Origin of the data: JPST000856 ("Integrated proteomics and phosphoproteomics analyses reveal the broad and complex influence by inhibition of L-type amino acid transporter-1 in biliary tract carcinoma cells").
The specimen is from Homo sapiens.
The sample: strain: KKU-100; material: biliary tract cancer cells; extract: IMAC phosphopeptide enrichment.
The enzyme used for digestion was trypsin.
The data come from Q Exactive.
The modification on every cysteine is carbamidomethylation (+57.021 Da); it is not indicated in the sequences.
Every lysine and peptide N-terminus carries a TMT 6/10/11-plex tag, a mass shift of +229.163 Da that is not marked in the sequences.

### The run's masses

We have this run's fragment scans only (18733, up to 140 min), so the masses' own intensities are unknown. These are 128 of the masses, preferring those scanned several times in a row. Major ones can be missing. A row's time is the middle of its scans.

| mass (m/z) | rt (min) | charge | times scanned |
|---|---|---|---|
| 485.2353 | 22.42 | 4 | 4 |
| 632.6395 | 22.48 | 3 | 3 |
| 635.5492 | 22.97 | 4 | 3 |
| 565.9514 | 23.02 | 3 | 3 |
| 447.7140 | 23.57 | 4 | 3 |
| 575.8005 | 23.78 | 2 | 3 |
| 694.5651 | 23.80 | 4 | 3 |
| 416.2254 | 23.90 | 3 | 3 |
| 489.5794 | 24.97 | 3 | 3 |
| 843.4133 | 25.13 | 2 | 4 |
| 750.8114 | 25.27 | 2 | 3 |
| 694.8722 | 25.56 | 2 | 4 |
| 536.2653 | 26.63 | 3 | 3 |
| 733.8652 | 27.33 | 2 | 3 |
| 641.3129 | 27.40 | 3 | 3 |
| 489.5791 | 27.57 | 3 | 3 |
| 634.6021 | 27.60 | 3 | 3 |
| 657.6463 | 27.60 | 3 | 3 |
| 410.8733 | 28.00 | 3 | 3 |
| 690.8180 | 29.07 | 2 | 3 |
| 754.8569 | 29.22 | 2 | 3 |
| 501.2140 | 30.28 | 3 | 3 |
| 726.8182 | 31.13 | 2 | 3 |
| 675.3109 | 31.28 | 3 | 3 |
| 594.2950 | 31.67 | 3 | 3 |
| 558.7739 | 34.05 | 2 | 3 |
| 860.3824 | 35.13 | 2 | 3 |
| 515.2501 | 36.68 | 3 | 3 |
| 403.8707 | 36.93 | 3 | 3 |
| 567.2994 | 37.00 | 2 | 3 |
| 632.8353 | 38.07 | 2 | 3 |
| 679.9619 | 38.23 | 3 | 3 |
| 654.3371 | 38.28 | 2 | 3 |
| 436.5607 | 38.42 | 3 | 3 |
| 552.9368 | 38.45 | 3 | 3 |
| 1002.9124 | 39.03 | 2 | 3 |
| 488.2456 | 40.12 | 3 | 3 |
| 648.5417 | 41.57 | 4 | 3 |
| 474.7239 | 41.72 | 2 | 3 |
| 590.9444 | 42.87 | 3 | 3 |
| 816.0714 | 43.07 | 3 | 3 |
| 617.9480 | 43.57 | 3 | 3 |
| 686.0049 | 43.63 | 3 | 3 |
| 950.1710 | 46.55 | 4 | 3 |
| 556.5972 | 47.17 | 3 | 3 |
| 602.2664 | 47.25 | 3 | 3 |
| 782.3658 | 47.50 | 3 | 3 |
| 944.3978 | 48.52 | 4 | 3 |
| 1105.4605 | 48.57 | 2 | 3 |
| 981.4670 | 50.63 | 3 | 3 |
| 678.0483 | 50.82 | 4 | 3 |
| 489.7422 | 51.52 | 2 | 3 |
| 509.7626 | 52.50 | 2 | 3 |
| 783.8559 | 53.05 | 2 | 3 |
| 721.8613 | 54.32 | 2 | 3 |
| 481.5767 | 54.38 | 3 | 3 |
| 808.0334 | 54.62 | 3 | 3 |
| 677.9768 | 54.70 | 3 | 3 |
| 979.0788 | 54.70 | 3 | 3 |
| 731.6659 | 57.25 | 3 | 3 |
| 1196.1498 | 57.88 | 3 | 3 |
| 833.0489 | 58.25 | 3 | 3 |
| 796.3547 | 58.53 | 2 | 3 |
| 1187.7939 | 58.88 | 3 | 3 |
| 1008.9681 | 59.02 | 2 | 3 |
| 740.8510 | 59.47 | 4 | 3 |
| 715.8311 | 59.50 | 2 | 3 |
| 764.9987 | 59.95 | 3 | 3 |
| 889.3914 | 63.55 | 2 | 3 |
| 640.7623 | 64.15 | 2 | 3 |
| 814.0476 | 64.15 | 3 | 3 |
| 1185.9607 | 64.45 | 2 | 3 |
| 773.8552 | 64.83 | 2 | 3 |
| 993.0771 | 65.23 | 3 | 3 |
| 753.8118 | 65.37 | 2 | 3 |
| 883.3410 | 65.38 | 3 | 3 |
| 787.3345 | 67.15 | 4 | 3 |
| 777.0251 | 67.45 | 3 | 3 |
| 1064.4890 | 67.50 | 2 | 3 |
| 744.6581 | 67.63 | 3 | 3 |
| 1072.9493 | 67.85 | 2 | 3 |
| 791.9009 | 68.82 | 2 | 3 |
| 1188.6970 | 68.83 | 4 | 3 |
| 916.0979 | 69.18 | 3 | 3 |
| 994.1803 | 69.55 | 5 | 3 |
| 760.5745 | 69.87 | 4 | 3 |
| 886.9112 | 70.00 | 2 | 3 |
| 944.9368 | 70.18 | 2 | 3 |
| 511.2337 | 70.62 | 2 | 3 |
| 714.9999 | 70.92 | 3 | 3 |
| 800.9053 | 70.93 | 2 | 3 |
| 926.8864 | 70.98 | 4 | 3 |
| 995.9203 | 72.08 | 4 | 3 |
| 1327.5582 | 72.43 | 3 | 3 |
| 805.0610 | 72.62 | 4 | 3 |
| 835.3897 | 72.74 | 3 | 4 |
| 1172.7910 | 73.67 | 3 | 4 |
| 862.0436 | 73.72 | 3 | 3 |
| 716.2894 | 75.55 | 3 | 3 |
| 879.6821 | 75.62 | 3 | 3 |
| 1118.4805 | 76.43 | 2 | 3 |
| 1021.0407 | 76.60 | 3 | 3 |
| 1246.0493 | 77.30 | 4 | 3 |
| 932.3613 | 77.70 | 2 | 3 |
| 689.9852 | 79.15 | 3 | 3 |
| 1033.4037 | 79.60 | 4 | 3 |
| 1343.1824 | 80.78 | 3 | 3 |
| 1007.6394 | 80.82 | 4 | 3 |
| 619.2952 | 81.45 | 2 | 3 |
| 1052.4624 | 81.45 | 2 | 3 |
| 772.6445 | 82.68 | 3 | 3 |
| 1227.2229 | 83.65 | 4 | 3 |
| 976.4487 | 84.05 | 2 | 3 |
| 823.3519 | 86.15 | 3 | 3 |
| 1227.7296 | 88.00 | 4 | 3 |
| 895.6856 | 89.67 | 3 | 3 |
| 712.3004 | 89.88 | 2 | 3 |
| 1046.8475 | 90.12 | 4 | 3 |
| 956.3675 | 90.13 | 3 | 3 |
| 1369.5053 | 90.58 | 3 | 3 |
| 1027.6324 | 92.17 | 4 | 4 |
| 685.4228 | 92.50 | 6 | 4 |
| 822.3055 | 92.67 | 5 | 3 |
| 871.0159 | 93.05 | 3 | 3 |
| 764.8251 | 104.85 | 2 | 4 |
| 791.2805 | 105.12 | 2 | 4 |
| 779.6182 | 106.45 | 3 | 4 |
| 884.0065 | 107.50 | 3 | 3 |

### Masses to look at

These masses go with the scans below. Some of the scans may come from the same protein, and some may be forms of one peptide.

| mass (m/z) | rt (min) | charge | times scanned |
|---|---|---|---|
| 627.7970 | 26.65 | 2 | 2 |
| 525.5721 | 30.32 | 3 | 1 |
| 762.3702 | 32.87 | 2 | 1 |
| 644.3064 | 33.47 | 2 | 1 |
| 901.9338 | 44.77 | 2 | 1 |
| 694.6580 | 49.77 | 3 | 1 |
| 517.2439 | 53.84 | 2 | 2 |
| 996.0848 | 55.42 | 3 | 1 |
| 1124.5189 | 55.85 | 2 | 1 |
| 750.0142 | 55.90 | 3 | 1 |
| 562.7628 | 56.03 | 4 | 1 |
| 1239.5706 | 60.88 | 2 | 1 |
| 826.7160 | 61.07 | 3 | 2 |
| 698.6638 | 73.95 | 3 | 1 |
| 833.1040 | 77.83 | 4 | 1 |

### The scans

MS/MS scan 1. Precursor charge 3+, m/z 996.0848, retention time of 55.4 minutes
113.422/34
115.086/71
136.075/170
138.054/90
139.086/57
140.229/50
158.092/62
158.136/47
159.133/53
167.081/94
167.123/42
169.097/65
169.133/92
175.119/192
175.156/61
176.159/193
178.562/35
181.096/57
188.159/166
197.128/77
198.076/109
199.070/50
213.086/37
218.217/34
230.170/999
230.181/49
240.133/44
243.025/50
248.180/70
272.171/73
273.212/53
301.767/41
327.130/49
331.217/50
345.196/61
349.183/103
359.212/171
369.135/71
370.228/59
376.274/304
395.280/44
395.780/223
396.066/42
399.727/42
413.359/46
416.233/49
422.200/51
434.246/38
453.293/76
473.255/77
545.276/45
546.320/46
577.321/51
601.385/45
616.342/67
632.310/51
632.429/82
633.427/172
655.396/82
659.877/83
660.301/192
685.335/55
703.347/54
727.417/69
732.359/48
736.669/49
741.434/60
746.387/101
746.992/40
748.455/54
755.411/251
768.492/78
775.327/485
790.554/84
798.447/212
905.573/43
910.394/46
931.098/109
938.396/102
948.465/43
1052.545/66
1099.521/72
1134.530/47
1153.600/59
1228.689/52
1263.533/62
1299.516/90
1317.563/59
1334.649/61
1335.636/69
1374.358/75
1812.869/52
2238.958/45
Candidate: EGEDDYYT[Phospho]DGEES[Phospho]SDDGKK (55%); EGEDDYYT[Phospho]DGEESS[Phospho]DDGKK (25%); EGEDDYY[Phospho]TDGEES[Phospho]SDDGKK (10%); EGEDDYY[Phospho]TDGEESS[Phospho]DDGKK (5%)
Matched peaks, assuming the first: 376.274 y1 | 790.554 y3 | 395.780 y3^2 | 905.573 y4 | 453.293 y4^2 | 359.212 b1 | 416.233 b2 | 545.276 b3 | 660.301 b4 | 775.327 b5 | 938.396 b6 | 746.387 y10-H3PO4^2 | 1299.516 b9-H3PO4 | 331.217 a1 | 632.310 a4 | 910.394 a6 | 136.075 immonium Y | 230.170 tag ion

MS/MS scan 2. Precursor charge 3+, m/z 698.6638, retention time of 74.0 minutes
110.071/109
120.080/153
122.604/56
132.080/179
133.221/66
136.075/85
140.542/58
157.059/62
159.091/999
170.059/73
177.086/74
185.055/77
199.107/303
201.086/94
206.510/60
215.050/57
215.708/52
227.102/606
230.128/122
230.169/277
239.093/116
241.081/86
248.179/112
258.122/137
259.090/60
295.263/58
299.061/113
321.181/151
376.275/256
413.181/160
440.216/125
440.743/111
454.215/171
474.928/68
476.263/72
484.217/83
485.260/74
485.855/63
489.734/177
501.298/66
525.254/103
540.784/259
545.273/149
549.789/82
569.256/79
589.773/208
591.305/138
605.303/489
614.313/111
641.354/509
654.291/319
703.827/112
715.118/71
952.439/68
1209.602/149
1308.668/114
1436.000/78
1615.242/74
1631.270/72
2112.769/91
Candidate: DRAS[Phospho]PAAAEEVVPEWAS (99%)
Matched peaks: 177.086 y2 | 501.298 b2 | 454.215 b6^2 | 489.734 b7^2 | 525.254 b8^2 | 589.773 b9^2 | 654.291 b10^2 | 703.827 b11^2 | 641.354 b4-H3PO4 | 321.181 b4-H3PO4^2 | 440.743 b7-H3PO4^2 | 476.263 b8-H3PO4^2 | 540.784 b9-H3PO4^2 | 1209.602 b10-H3PO4 | 605.303 b10-H3PO4^2 | 1308.668 b11-H3PO4 | 199.107 internal-PE-CO | 201.086 internal-AE | 227.102 internal-PE | 230.128 internal-WA-CO | 241.081 internal-EE-H2O | 258.122 internal-WA | 259.090 internal-EE | 413.181 internal-PEW | 440.216 internal-PAAAE | 484.217 internal-PEWA | 569.256 internal-PAAAEE | 159.091 immonium W | 230.169 tag ion

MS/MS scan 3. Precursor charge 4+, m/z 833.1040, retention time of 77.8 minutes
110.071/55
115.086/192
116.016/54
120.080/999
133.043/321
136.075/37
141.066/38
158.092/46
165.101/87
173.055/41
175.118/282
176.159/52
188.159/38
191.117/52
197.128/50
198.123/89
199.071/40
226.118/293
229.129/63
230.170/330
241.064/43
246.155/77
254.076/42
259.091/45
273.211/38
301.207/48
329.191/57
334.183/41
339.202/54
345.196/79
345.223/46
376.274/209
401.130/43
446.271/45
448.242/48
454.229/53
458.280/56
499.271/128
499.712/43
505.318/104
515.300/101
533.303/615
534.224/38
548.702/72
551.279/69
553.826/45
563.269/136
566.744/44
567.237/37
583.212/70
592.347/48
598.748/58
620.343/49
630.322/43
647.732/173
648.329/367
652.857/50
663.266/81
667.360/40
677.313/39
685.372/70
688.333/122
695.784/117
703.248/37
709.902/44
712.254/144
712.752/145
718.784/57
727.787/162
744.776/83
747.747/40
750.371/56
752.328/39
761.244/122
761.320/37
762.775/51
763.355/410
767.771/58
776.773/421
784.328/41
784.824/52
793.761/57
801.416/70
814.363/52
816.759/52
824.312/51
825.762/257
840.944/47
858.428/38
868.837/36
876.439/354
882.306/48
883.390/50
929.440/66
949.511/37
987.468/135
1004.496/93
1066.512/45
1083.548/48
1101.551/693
Candidate: DLGS[Phospho]TEDGDGT[Phospho]DDFLT[Phospho]DKEDEK (55%); DLGST[Phospho]EDGDGT[Phospho]DDFLT[Phospho]DKEDEK (30%); none of these (15%)
Matched peaks, assuming the first: 376.274 y1 | 505.318 y2 | 620.343 y3 | 553.826 y5^2 | 718.784 y20^4 | 345.196 b1 | 458.280 b2 | 515.300 b3 | 652.857 y7-H3PO4^2 | 685.372 b5-H3PO4 | 929.440 b7-H3PO4 | 120.080 immonium F | 230.170 tag ion

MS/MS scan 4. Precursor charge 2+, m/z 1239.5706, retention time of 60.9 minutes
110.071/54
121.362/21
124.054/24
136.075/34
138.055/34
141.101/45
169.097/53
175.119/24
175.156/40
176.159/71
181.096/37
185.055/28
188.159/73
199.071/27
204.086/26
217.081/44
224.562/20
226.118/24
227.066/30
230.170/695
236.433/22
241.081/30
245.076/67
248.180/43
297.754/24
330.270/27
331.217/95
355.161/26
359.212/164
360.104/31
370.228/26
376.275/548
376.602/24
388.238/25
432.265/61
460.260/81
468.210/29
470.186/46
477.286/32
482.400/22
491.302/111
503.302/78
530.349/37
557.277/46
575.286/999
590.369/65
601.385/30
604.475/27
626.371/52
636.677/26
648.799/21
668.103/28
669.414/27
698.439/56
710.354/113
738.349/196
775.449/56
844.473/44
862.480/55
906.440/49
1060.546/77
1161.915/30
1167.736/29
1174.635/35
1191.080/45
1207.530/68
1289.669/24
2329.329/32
Candidate: ETDYPAGEDLS[Phospho]ESGQVDK (85%); ETDYPAGEDLSES[Phospho]GQVDK (10%)
Matched peaks, assuming the first: 376.275 y1 | 491.302 y2 | 590.369 y3 | 775.449 y5 | 862.480 y6 | 359.212 b1 | 460.260 b2 | 575.286 b3 | 738.349 b4 | 906.440 b6 | 1207.530 b9 | 844.473 y6-H2O | 1060.546 y8-H3PO4 | 557.277 b3-H2O | 331.217 a1 | 432.265 a2 | 710.354 a4 | 141.101 internal-PA-CO | 169.097 internal-PA | 199.071 internal-TD-H2O | 217.081 internal-TD | 226.118 internal-PAG | 227.066 internal-ED-H2O | 245.076 internal-ED | 355.161 internal-PAGE | 470.186 internal-PAGED | 136.075 immonium Y | 230.170 tag ion

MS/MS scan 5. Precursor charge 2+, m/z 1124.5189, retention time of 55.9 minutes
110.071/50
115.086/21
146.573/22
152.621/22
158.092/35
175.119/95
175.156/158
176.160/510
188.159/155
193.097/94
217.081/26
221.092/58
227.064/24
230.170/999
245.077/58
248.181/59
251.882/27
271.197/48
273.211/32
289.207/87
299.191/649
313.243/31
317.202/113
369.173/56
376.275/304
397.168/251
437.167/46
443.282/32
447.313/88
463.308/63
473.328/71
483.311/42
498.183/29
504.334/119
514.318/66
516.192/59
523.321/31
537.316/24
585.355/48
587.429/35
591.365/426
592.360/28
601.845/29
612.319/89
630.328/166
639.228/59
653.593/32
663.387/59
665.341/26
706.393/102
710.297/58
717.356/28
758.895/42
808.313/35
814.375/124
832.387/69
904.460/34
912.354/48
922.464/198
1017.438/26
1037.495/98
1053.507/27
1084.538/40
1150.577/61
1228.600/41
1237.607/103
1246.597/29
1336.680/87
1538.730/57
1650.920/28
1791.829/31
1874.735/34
Candidate: S[Phospho]PTDSDVSLDSEDSGAK (98%)
Matched peaks: 376.275 y1 | 447.313 y2 | 504.334 y3 | 591.365 y4 | 706.393 y5 | 922.464 y7 | 1037.495 y8 | 1150.577 y9 | 1237.607 y10 | 1336.680 y11 | 1538.730 y13 | 397.168 b1 | 710.297 b4 | 912.354 b6 | 904.460 y7-H2O | 717.356 y12-H2O^2 | 612.319 b4-H3PO4 | 814.375 b6-H3PO4 | 369.173 a1 | 516.192 internal-PTDSD | 230.170 tag ion

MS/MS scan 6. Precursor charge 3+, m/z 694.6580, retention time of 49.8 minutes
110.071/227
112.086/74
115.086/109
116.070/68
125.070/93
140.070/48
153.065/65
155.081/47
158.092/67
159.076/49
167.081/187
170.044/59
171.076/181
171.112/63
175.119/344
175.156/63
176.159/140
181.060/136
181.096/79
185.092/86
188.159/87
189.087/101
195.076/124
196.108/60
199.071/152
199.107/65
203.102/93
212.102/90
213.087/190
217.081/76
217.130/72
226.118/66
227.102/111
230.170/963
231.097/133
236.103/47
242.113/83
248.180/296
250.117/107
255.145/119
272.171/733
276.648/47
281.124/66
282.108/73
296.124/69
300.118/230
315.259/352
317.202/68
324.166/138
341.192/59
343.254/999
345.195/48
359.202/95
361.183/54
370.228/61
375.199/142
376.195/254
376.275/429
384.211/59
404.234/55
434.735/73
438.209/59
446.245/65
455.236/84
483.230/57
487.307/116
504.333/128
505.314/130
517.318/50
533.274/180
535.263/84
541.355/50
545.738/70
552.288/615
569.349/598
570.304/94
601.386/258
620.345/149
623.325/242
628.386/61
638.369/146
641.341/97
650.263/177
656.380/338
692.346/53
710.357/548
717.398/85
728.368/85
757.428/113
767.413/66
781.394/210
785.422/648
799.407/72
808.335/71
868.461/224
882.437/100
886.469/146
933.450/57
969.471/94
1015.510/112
Candidate: IPESETESTASAPNS[Phospho]PR (99%)
Matched peaks: 175.119 y1 | 272.171 y2 | 650.263 y5 | 808.335 y7 | 343.254 b1 | 569.349 b3 | 656.380 b4 | 785.422 b5 | 886.469 b6 | 1015.510 b7 | 158.092 y1-NH3 | 255.145 y2-NH3 | 341.192 y3-H3PO4 | 455.236 y4-H3PO4 | 552.288 y5-H3PO4 | 276.648 y5-H3PO4^2 | 623.325 y6-H3PO4 | 710.357 y7-H3PO4 | 781.394 y8-H3PO4 | 882.437 y9-H3PO4 | 969.471 y10-H3PO4 | 638.369 b4-H2O | 767.413 b5-H2O | 868.461 b6-H2O | 315.259 a1 | 541.355 a3 | 628.386 a4 | 757.428 a5 | 159.076 internal-AS | 171.076 internal-ST-H2O | 189.087 internal-ST | 199.071 internal-ES-H2O | 199.107 internal-PE-CO | 203.102 internal-ET-CO | 212.102 internal-PN | 213.087 internal-ET-H2O | 217.081 internal-ES | 227.102 internal-PE | 231.097 internal-ET | 112.086 immonium R-NH3 | 230.170 tag ion

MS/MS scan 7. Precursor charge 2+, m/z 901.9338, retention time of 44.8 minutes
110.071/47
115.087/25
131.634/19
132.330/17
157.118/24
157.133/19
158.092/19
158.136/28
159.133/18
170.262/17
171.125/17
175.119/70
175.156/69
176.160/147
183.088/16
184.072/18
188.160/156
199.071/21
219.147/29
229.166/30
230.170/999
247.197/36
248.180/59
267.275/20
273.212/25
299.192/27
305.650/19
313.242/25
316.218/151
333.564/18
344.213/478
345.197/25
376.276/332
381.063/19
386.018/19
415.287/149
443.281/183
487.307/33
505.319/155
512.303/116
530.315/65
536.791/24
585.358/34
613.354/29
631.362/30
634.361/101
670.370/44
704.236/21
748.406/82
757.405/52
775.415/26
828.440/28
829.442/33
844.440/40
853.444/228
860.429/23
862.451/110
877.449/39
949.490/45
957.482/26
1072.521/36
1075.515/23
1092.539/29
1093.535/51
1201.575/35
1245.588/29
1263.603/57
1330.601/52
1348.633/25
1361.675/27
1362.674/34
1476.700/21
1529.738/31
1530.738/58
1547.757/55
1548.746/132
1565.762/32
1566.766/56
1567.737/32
Candidate: NVST[Phospho]GSAENEEK (70%); NVSTGS[Phospho]AENEEK (20%); NVS[Phospho]TGSAENEEK (5%)
Matched peaks, assuming the first: 376.276 y1 | 505.319 y2 | 634.361 y3 | 748.406 y4 | 877.449 y5 | 1092.539 y8 | 344.213 b1 | 443.281 b2 | 530.315 b3 | 487.307 y2-H2O | 1075.515 y8-NH3 | 1361.675 y11-H3PO4 | 512.303 b3-H2O | 613.354 b4-H3PO4 | 670.370 b5-H3PO4 | 757.405 b6-H3PO4 | 828.440 b7-H3PO4 | 957.482 b8-H3PO4 | 316.218 a1 | 415.287 a2 | 230.170 tag ion | 1362.674 y11-H3PO4 iso1

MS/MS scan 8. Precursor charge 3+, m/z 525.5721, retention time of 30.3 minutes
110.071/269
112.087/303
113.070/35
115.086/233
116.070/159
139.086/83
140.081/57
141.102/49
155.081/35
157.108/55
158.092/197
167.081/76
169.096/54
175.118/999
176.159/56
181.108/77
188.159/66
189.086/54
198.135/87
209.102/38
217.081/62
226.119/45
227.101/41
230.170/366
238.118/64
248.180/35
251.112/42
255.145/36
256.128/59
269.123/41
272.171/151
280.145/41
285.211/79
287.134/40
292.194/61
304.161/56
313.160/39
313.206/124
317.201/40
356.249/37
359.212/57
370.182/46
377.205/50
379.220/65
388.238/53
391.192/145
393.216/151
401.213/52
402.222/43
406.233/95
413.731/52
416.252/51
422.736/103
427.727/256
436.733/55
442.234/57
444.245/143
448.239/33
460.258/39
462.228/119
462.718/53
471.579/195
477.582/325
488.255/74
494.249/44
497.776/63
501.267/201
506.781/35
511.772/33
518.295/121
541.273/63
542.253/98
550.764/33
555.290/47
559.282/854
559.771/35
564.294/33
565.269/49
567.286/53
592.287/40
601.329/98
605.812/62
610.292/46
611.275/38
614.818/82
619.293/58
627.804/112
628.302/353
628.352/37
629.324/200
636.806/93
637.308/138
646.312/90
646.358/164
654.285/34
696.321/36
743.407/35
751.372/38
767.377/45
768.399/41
Candidate: M[Oxidation]MGQRS[Phospho]PASER (98%)
Matched peaks: 175.118 y1 | 304.161 y2 | 391.192 y3 | 462.228 y4 | 559.282 y5 | 280.145 y5^2 | 377.205 b1 | 565.269 b3 | 157.108 y1-H2O | 158.092 y1-NH3 | 287.134 y2-NH3 | 541.273 y5-H2O | 542.253 y5-NH3 | 628.302 y6-H3PO4 | 550.764 y10-H3PO4^2 | 444.245 b2-CH4SO | 501.267 b3-CH4SO | 629.324 b4-CH4SO | 238.118 internal-PAS-H2O | 256.128 internal-PAS | 112.087 immonium R-NH3 | 230.170 tag ion

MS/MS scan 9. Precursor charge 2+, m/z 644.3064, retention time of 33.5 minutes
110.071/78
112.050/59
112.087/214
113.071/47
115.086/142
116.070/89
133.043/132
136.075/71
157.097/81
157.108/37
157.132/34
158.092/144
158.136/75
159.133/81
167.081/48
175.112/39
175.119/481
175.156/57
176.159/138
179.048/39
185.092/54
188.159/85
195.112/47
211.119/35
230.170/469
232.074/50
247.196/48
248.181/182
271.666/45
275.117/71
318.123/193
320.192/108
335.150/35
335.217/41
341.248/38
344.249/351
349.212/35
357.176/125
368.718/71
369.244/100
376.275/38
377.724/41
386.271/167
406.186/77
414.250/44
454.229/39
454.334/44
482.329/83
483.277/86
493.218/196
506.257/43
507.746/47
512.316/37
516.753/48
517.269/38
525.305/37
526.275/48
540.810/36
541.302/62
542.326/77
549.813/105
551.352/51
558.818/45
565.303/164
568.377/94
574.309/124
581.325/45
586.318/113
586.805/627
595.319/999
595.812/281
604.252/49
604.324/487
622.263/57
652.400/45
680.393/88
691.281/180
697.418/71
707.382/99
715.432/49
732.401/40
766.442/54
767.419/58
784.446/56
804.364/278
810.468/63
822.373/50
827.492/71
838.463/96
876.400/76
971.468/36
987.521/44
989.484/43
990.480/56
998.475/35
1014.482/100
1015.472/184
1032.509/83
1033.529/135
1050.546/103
Candidate: RLS[Phospho]ESACR (98%)
Matched peaks: 175.119 y1 | 335.150 y2 | 406.186 y3 | 493.218 y4 | 622.263 y5 | 386.271 b1 | 157.108 y1-H2O | 158.092 y1-NH3 | 318.123 y2-NH3 | 604.252 y5-H2O | 691.281 y6-H3PO4 | 804.364 y7-H3PO4 | 482.329 b2-NH3 | 568.377 b3-H3PO4 | 697.418 b4-H3PO4 | 349.212 b4-H3PO4^2 | 784.446 b5-H3PO4 | 595.319 parent-H3PO4^2 | 112.087 immonium R-NH3 | 133.043 immonium C(cam) | 230.170 tag ion

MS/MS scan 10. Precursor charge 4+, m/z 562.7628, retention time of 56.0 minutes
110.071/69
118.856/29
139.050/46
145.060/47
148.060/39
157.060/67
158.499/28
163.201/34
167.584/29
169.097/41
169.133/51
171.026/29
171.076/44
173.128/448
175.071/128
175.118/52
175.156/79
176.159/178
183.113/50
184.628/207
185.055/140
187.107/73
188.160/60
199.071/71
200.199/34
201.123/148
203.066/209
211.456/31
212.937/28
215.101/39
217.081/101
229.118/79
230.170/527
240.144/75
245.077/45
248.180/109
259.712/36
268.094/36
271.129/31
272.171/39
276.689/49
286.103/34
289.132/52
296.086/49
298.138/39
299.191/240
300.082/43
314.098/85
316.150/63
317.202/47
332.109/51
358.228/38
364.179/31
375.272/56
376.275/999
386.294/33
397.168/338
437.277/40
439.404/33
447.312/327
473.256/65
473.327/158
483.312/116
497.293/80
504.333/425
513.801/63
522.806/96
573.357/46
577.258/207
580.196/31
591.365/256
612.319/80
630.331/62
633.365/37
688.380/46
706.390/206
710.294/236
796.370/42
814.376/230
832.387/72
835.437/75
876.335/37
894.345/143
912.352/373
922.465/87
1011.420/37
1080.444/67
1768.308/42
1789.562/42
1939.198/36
The same neutral mass as scan 5, at another charge and at about the same time. Shared peaks include scan 5's b4, b6, y1, y2, y3, y4, y5 and y7.
Candidate: S[Phospho]PTDSDVSLDSEDSGAK (98%)
Matched peaks: 376.275 y1 | 447.312 y2 | 504.333 y3 | 591.365 y4 | 706.390 y5 | 835.437 y6 | 922.465 y7 | 397.168 b1 | 710.294 b4 | 912.352 b6 | 1011.420 b7 | 573.357 y4-H2O | 688.380 y5-H2O | 497.293 b3-H3PO4 | 577.258 b3-H2O | 612.319 b4-H3PO4 | 814.376 b6-H3PO4 | 894.345 b6-H2O | 1080.444 b8-H2O | 145.060 internal-SG | 169.097 internal-VS-H2O | 173.128 internal-SL-CO | 175.071 internal-DS-CO | 183.113 internal-SL-H2O | 185.055 internal-DS-H2O | 187.107 internal-VS | 199.071 internal-TD-H2O | 201.123 internal-SL | 203.066 internal-DS | 215.101 internal-DV | 217.081 internal-TD | 229.118 internal-LD | 245.077 internal-ED | 298.138 internal-SLD-H2O | 314.098 internal-DSE-H2O | 316.150 internal-SLD | 332.109 internal-DSE | 230.170 tag ion

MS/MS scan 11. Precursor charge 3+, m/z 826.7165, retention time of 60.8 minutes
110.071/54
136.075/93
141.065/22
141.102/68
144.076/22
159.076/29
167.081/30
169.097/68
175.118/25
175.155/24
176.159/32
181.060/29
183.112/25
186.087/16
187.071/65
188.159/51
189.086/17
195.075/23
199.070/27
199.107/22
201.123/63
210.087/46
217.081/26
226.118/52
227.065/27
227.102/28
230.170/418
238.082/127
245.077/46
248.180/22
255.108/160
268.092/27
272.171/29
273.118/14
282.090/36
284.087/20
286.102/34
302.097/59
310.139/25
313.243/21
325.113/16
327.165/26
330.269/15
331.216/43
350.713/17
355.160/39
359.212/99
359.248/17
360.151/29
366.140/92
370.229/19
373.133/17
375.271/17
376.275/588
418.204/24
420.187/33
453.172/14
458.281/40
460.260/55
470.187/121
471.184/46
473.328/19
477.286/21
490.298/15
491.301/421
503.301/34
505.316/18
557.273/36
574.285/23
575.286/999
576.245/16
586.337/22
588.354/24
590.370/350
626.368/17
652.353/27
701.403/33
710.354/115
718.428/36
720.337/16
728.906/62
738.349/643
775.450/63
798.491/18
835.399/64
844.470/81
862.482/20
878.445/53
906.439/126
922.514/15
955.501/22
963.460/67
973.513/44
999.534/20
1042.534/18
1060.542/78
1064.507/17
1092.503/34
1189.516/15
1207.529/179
Same neutral mass as scan 4, in a different charge state and at about the same time. Recurring here: that scan's b4, b6, b9, y1, y2, y3, y5 and y6.
Candidate: ETDYPAGEDLS[Phospho]ESGQVDK (75%); ETDYPAGEDLSES[Phospho]GQVDK (20%)
Matched peaks, assuming the first: 376.275 y1 | 491.301 y2 | 590.370 y3 | 718.428 y4 | 775.450 y5 | 862.482 y6 | 359.212 b1 | 460.260 b2 | 575.286 b3 | 738.349 b4 | 835.399 b5 | 906.439 b6 | 963.460 b7 | 1092.503 b8 | 1207.529 b9 | 359.248 y1-NH3 | 701.403 y4-NH3 | 350.713 y4-H2O^2 | 844.470 y6-H2O | 973.513 y7-H2O | 1060.542 y8-H3PO4 | 557.273 b3-H2O | 720.337 b4-H2O | 1189.516 b9-H2O | 331.216 a1 | 710.354 a4 | 878.445 a6 | 1064.507 a8 | 141.102 internal-PA-CO | 159.076 internal-GE-CO | 169.097 internal-PA | 186.087 internal-GQ | 187.071 internal-GE | 189.086 internal-TD-CO | 199.070 internal-TD-H2O | 217.081 internal-TD | 226.118 internal-PAG | 227.065 internal-ED-H2O | 245.077 internal-ED | 255.108 internal-SGQ-H2O | 273.118 internal-SGQ | 284.087 internal-GED-H2O | 302.097 internal-GED | 355.160 internal-PAGE | 373.133 internal-AGED | 470.187 internal-PAGED | 136.075 immonium Y | 230.170 tag ion

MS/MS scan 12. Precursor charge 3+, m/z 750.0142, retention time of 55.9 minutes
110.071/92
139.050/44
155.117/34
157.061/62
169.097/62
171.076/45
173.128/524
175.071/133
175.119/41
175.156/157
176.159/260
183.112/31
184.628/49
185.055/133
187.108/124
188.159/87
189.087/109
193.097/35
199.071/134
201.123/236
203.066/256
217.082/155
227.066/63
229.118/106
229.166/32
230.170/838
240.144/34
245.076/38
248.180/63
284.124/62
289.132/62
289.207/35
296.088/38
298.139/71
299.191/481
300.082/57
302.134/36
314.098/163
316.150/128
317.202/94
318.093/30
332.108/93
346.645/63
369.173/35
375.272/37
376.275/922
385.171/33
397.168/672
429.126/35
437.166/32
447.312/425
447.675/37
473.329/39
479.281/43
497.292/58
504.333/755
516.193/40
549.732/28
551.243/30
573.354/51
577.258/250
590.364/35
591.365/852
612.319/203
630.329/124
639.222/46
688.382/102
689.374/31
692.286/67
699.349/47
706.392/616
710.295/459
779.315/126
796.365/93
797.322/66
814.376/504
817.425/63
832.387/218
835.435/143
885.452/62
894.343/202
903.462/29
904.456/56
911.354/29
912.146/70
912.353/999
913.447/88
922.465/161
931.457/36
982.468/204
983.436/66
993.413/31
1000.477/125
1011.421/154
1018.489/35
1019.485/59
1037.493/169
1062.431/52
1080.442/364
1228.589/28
Same neutral mass as scan 10, in a different charge state and at about the same time. Recurring here: that scan's b7, y1, y2, y3, y4, y5, y6 and y7.
Candidate: S[Phospho]PTDSDVSLDSEDSGAK (98%)
Matched peaks: 376.275 y1 | 447.312 y2 | 504.333 y3 | 591.365 y4 | 706.392 y5 | 835.435 y6 | 922.465 y7 | 1037.493 y8 | 397.168 b1 | 710.295 b4 | 797.322 b5 | 912.353 b6 | 1011.421 b7 | 573.354 y4-H2O | 688.382 y5-H2O | 817.425 y6-H2O | 904.456 y7-H2O | 1019.485 y8-H2O | 497.292 b3-H3PO4 | 577.258 b3-H2O | 612.319 b4-H3PO4 | 692.286 b4-H2O | 699.349 b5-H3PO4 | 779.315 b5-H2O | 814.376 b6-H3PO4 | 894.343 b6-H2O | 913.447 b7-H3PO4 | 993.413 b7-H2O | 1000.477 b8-H3PO4 | 1080.442 b8-H2O | 1228.589 b10-H3PO4 | 369.173 a1 | 169.097 internal-VS-H2O | 173.128 internal-SL-CO | 175.071 internal-DS-CO | 183.112 internal-SL-H2O | 185.055 internal-DS-H2O | 187.108 internal-VS | 189.087 internal-TD-CO | 199.071 internal-TD-H2O | 201.123 internal-SL | 203.066 internal-DS | 217.082 internal-TD | 227.066 internal-ED-H2O | 229.118 internal-LD | 245.076 internal-ED | 284.124 internal-SDV-H2O | 298.139 internal-SLD-H2O | 300.082 internal-DSD-H2O | 302.134 internal-SDV | 314.098 internal-DSE-H2O | 316.150 internal-SLD | 318.093 internal-DSD | 332.108 internal-DSE | 516.193 internal-PTDSD | 230.170 tag ion

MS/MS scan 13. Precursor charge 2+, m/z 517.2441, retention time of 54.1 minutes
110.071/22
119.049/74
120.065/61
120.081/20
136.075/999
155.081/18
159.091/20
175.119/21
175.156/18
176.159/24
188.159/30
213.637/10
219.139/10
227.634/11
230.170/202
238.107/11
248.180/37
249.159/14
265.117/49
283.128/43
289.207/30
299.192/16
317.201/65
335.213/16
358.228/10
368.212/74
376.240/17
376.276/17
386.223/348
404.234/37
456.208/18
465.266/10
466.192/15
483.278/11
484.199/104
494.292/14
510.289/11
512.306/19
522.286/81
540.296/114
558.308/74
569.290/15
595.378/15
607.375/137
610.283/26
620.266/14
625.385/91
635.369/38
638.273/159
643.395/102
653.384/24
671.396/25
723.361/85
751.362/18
Candidate: SS[Phospho]PGLYT (98%)
Matched peaks: 120.065 y1 | 283.128 y2 | 317.201 b1 | 484.199 b2 | 638.273 b4 | 751.362 b5 | 265.117 y2-H2O | 386.223 b2-H3PO4 | 466.192 b2-H2O | 483.278 b3-H3PO4 | 540.296 b4-H3PO4 | 620.266 b4-H2O | 653.384 b5-H3PO4 | 289.207 a1 | 456.208 a2 | 610.283 a4 | 723.361 a5 | 155.081 internal-PG | 136.075 immonium Y | 230.170 tag ion

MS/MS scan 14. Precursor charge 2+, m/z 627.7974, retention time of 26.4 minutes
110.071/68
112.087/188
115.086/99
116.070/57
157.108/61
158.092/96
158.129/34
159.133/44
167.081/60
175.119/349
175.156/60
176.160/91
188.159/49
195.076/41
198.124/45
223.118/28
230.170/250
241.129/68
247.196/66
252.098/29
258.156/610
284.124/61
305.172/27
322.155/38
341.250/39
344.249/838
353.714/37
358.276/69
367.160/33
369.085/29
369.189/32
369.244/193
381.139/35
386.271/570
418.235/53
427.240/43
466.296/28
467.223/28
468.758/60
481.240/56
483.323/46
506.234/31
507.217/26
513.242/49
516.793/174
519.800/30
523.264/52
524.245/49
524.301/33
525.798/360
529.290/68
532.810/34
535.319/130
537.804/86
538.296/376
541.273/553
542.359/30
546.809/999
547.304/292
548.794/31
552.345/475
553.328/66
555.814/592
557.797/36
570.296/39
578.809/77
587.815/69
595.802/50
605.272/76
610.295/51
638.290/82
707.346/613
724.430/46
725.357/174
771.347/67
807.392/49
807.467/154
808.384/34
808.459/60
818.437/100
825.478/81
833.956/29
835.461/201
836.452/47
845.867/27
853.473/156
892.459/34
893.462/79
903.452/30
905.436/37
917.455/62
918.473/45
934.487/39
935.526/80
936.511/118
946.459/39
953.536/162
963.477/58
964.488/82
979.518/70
Candidate: RPS[Phospho]PGEM[Oxidation]R (99%)
Matched peaks: 175.119 y1 | 322.155 y2 | 605.272 y5 | 386.271 b1 | 483.323 b2 | 467.223 b6^2 | 157.108 y1-H2O | 158.092 y1-NH3 | 258.156 y2-CH4SO | 541.273 y5-CH4SO | 771.347 y7-H3PO4 | 466.296 b2-NH3 | 552.345 b3-H3PO4 | 353.714 b5-H3PO4^2 | 835.461 b6-H3PO4 | 418.235 b6-H3PO4^2 | 358.276 a1 | 578.809 parent-H3PO4^2 | 595.802 parent-CH4SO^2 | 112.087 immonium R-NH3 | 230.170 tag ion

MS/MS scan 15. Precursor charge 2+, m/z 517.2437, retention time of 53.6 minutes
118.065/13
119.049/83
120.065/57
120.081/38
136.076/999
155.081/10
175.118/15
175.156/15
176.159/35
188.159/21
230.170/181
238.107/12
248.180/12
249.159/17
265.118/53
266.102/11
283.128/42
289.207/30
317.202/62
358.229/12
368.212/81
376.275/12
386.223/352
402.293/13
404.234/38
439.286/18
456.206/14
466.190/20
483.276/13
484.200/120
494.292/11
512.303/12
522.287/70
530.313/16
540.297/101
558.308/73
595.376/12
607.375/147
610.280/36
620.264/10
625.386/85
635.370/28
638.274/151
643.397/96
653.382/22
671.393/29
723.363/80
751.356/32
Same precursor as scan 13. Shared peaks include that scan's b1, b2, b4, b5, y1 and y2.
Candidate: SS[Phospho]PGLYT (99%)
Matched peaks: 120.065 y1 | 283.128 y2 | 317.202 b1 | 484.200 b2 | 638.274 b4 | 751.356 b5 | 265.118 y2-H2O | 386.223 b2-H3PO4 | 466.190 b2-H2O | 483.276 b3-H3PO4 | 540.297 b4-H3PO4 | 620.264 b4-H2O | 653.382 b5-H3PO4 | 289.207 a1 | 456.206 a2 | 610.280 a4 | 723.363 a5 | 155.081 internal-PG | 136.076 immonium Y | 230.170 tag ion

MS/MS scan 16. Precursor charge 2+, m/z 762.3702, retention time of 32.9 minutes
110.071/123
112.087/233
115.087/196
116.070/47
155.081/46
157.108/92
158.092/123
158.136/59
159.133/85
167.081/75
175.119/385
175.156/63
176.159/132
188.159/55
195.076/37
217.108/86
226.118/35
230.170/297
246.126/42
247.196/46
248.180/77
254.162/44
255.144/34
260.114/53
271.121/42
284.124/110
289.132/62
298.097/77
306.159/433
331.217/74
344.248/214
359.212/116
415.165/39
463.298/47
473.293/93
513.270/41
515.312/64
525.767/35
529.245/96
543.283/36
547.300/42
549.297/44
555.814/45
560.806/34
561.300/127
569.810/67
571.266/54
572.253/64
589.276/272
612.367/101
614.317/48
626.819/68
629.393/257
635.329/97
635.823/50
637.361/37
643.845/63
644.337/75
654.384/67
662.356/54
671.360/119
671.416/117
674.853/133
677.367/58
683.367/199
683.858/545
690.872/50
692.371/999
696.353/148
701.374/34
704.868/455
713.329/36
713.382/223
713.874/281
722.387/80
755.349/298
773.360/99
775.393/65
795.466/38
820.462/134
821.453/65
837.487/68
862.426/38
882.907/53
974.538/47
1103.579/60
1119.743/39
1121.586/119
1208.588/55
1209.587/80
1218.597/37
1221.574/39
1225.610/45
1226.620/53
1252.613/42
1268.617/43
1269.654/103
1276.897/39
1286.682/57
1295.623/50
Candidate: ERRPS[Phospho]PGEMR (99%)
Matched peaks: 175.119 y1 | 306.159 y2 | 589.276 y5 | 359.212 b1 | 515.312 b2 | 671.416 b3 | 157.108 y1-H2O | 158.092 y1-NH3 | 289.132 y2-NH3 | 571.266 y5-H2O | 572.253 y5-NH3 | 755.349 y7-H3PO4 | 654.384 b3-NH3 | 837.487 b5-H3PO4 | 560.806 b8-H3PO4^2 | 331.217 a1 | 713.382 parent-H3PO4^2 | 284.124 internal-PGE | 415.165 internal-PGEM | 112.087 immonium R-NH3 | 230.170 tag ion

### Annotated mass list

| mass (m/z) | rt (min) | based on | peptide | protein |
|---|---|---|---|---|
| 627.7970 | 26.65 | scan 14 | RPS[Phospho]PGEM[Oxidation]R | PPP1R18 |
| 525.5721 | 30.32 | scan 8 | M[Oxidation]MGQRS[Phospho]PASER | SYNPO (or a close relative) |
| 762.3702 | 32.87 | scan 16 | ERRPS[Phospho]PGEMR | PPP1R18 |
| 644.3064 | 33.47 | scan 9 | RLS[Phospho]ESACR | SOS1 |
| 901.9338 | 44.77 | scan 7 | NVST[Phospho]GSAENEEK (site uncertain) | SPAG9 |
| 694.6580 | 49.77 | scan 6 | IPESETESTASAPNS[Phospho]PR | SOS1 |
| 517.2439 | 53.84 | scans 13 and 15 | SS[Phospho]PGLYT | SYNPO (or a close relative) |
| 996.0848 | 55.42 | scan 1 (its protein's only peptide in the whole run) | EGEDDYYT[Phospho]DGEES[Phospho]SDDGKK (site uncertain) | CFAP97 (rests on one peptide) |
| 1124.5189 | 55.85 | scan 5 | S[Phospho]PTDSDVSLDSEDSGAK | SYNPO |
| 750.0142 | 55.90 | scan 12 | S[Phospho]PTDSDVSLDSEDSGAK | SYNPO |
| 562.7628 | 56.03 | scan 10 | S[Phospho]PTDSDVSLDSEDSGAK | SYNPO |
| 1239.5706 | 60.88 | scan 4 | ETDYPAGEDLS[Phospho]ESGQVDK (site uncertain) | SPAG9 |
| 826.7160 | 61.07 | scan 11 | ETDYPAGEDLS[Phospho]ESGQVDK (site uncertain) | SPAG9 |
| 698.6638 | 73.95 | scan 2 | DRAS[Phospho]PAAAEEVVPEWAS | SYNPO (or a close relative) |
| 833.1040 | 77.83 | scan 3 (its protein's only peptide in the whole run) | DLGS[Phospho]TEDGDGT[Phospho]DDFLT[Phospho]DKEDEK (site uncertain) | SURF2 (rests on one peptide) |

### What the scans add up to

- Scans 2, 5, 8, 10, 12, 13 and 15: 4 peptides of Isoform 2 of Synaptopodin (SYNPO, Q8N3V7-2). These scans cover residues 299-309, 438-454, 619-625 and 854-870 of its 903 residues. 3 of the peptides could also come from a close relative.
- Scans 4, 7 and 11: 2 peptides of C-Jun-amino-terminal kinase-interacting protein 4 (SPAG9, O60271). These scans cover residues 327-338 and 803-820 of its 1321 residues.
- Scans 6 and 9: 2 peptides of Son of sevenless homolog 1 (SOS1, Q07889). These scans cover residues 399-406 and 1068-1084 of its 1333 residues.
- Scans 14 and 16: 2 peptides of Phostensin (PPP1R18, Q6NYC8). These scans cover residues 121-130 of its 613 residues.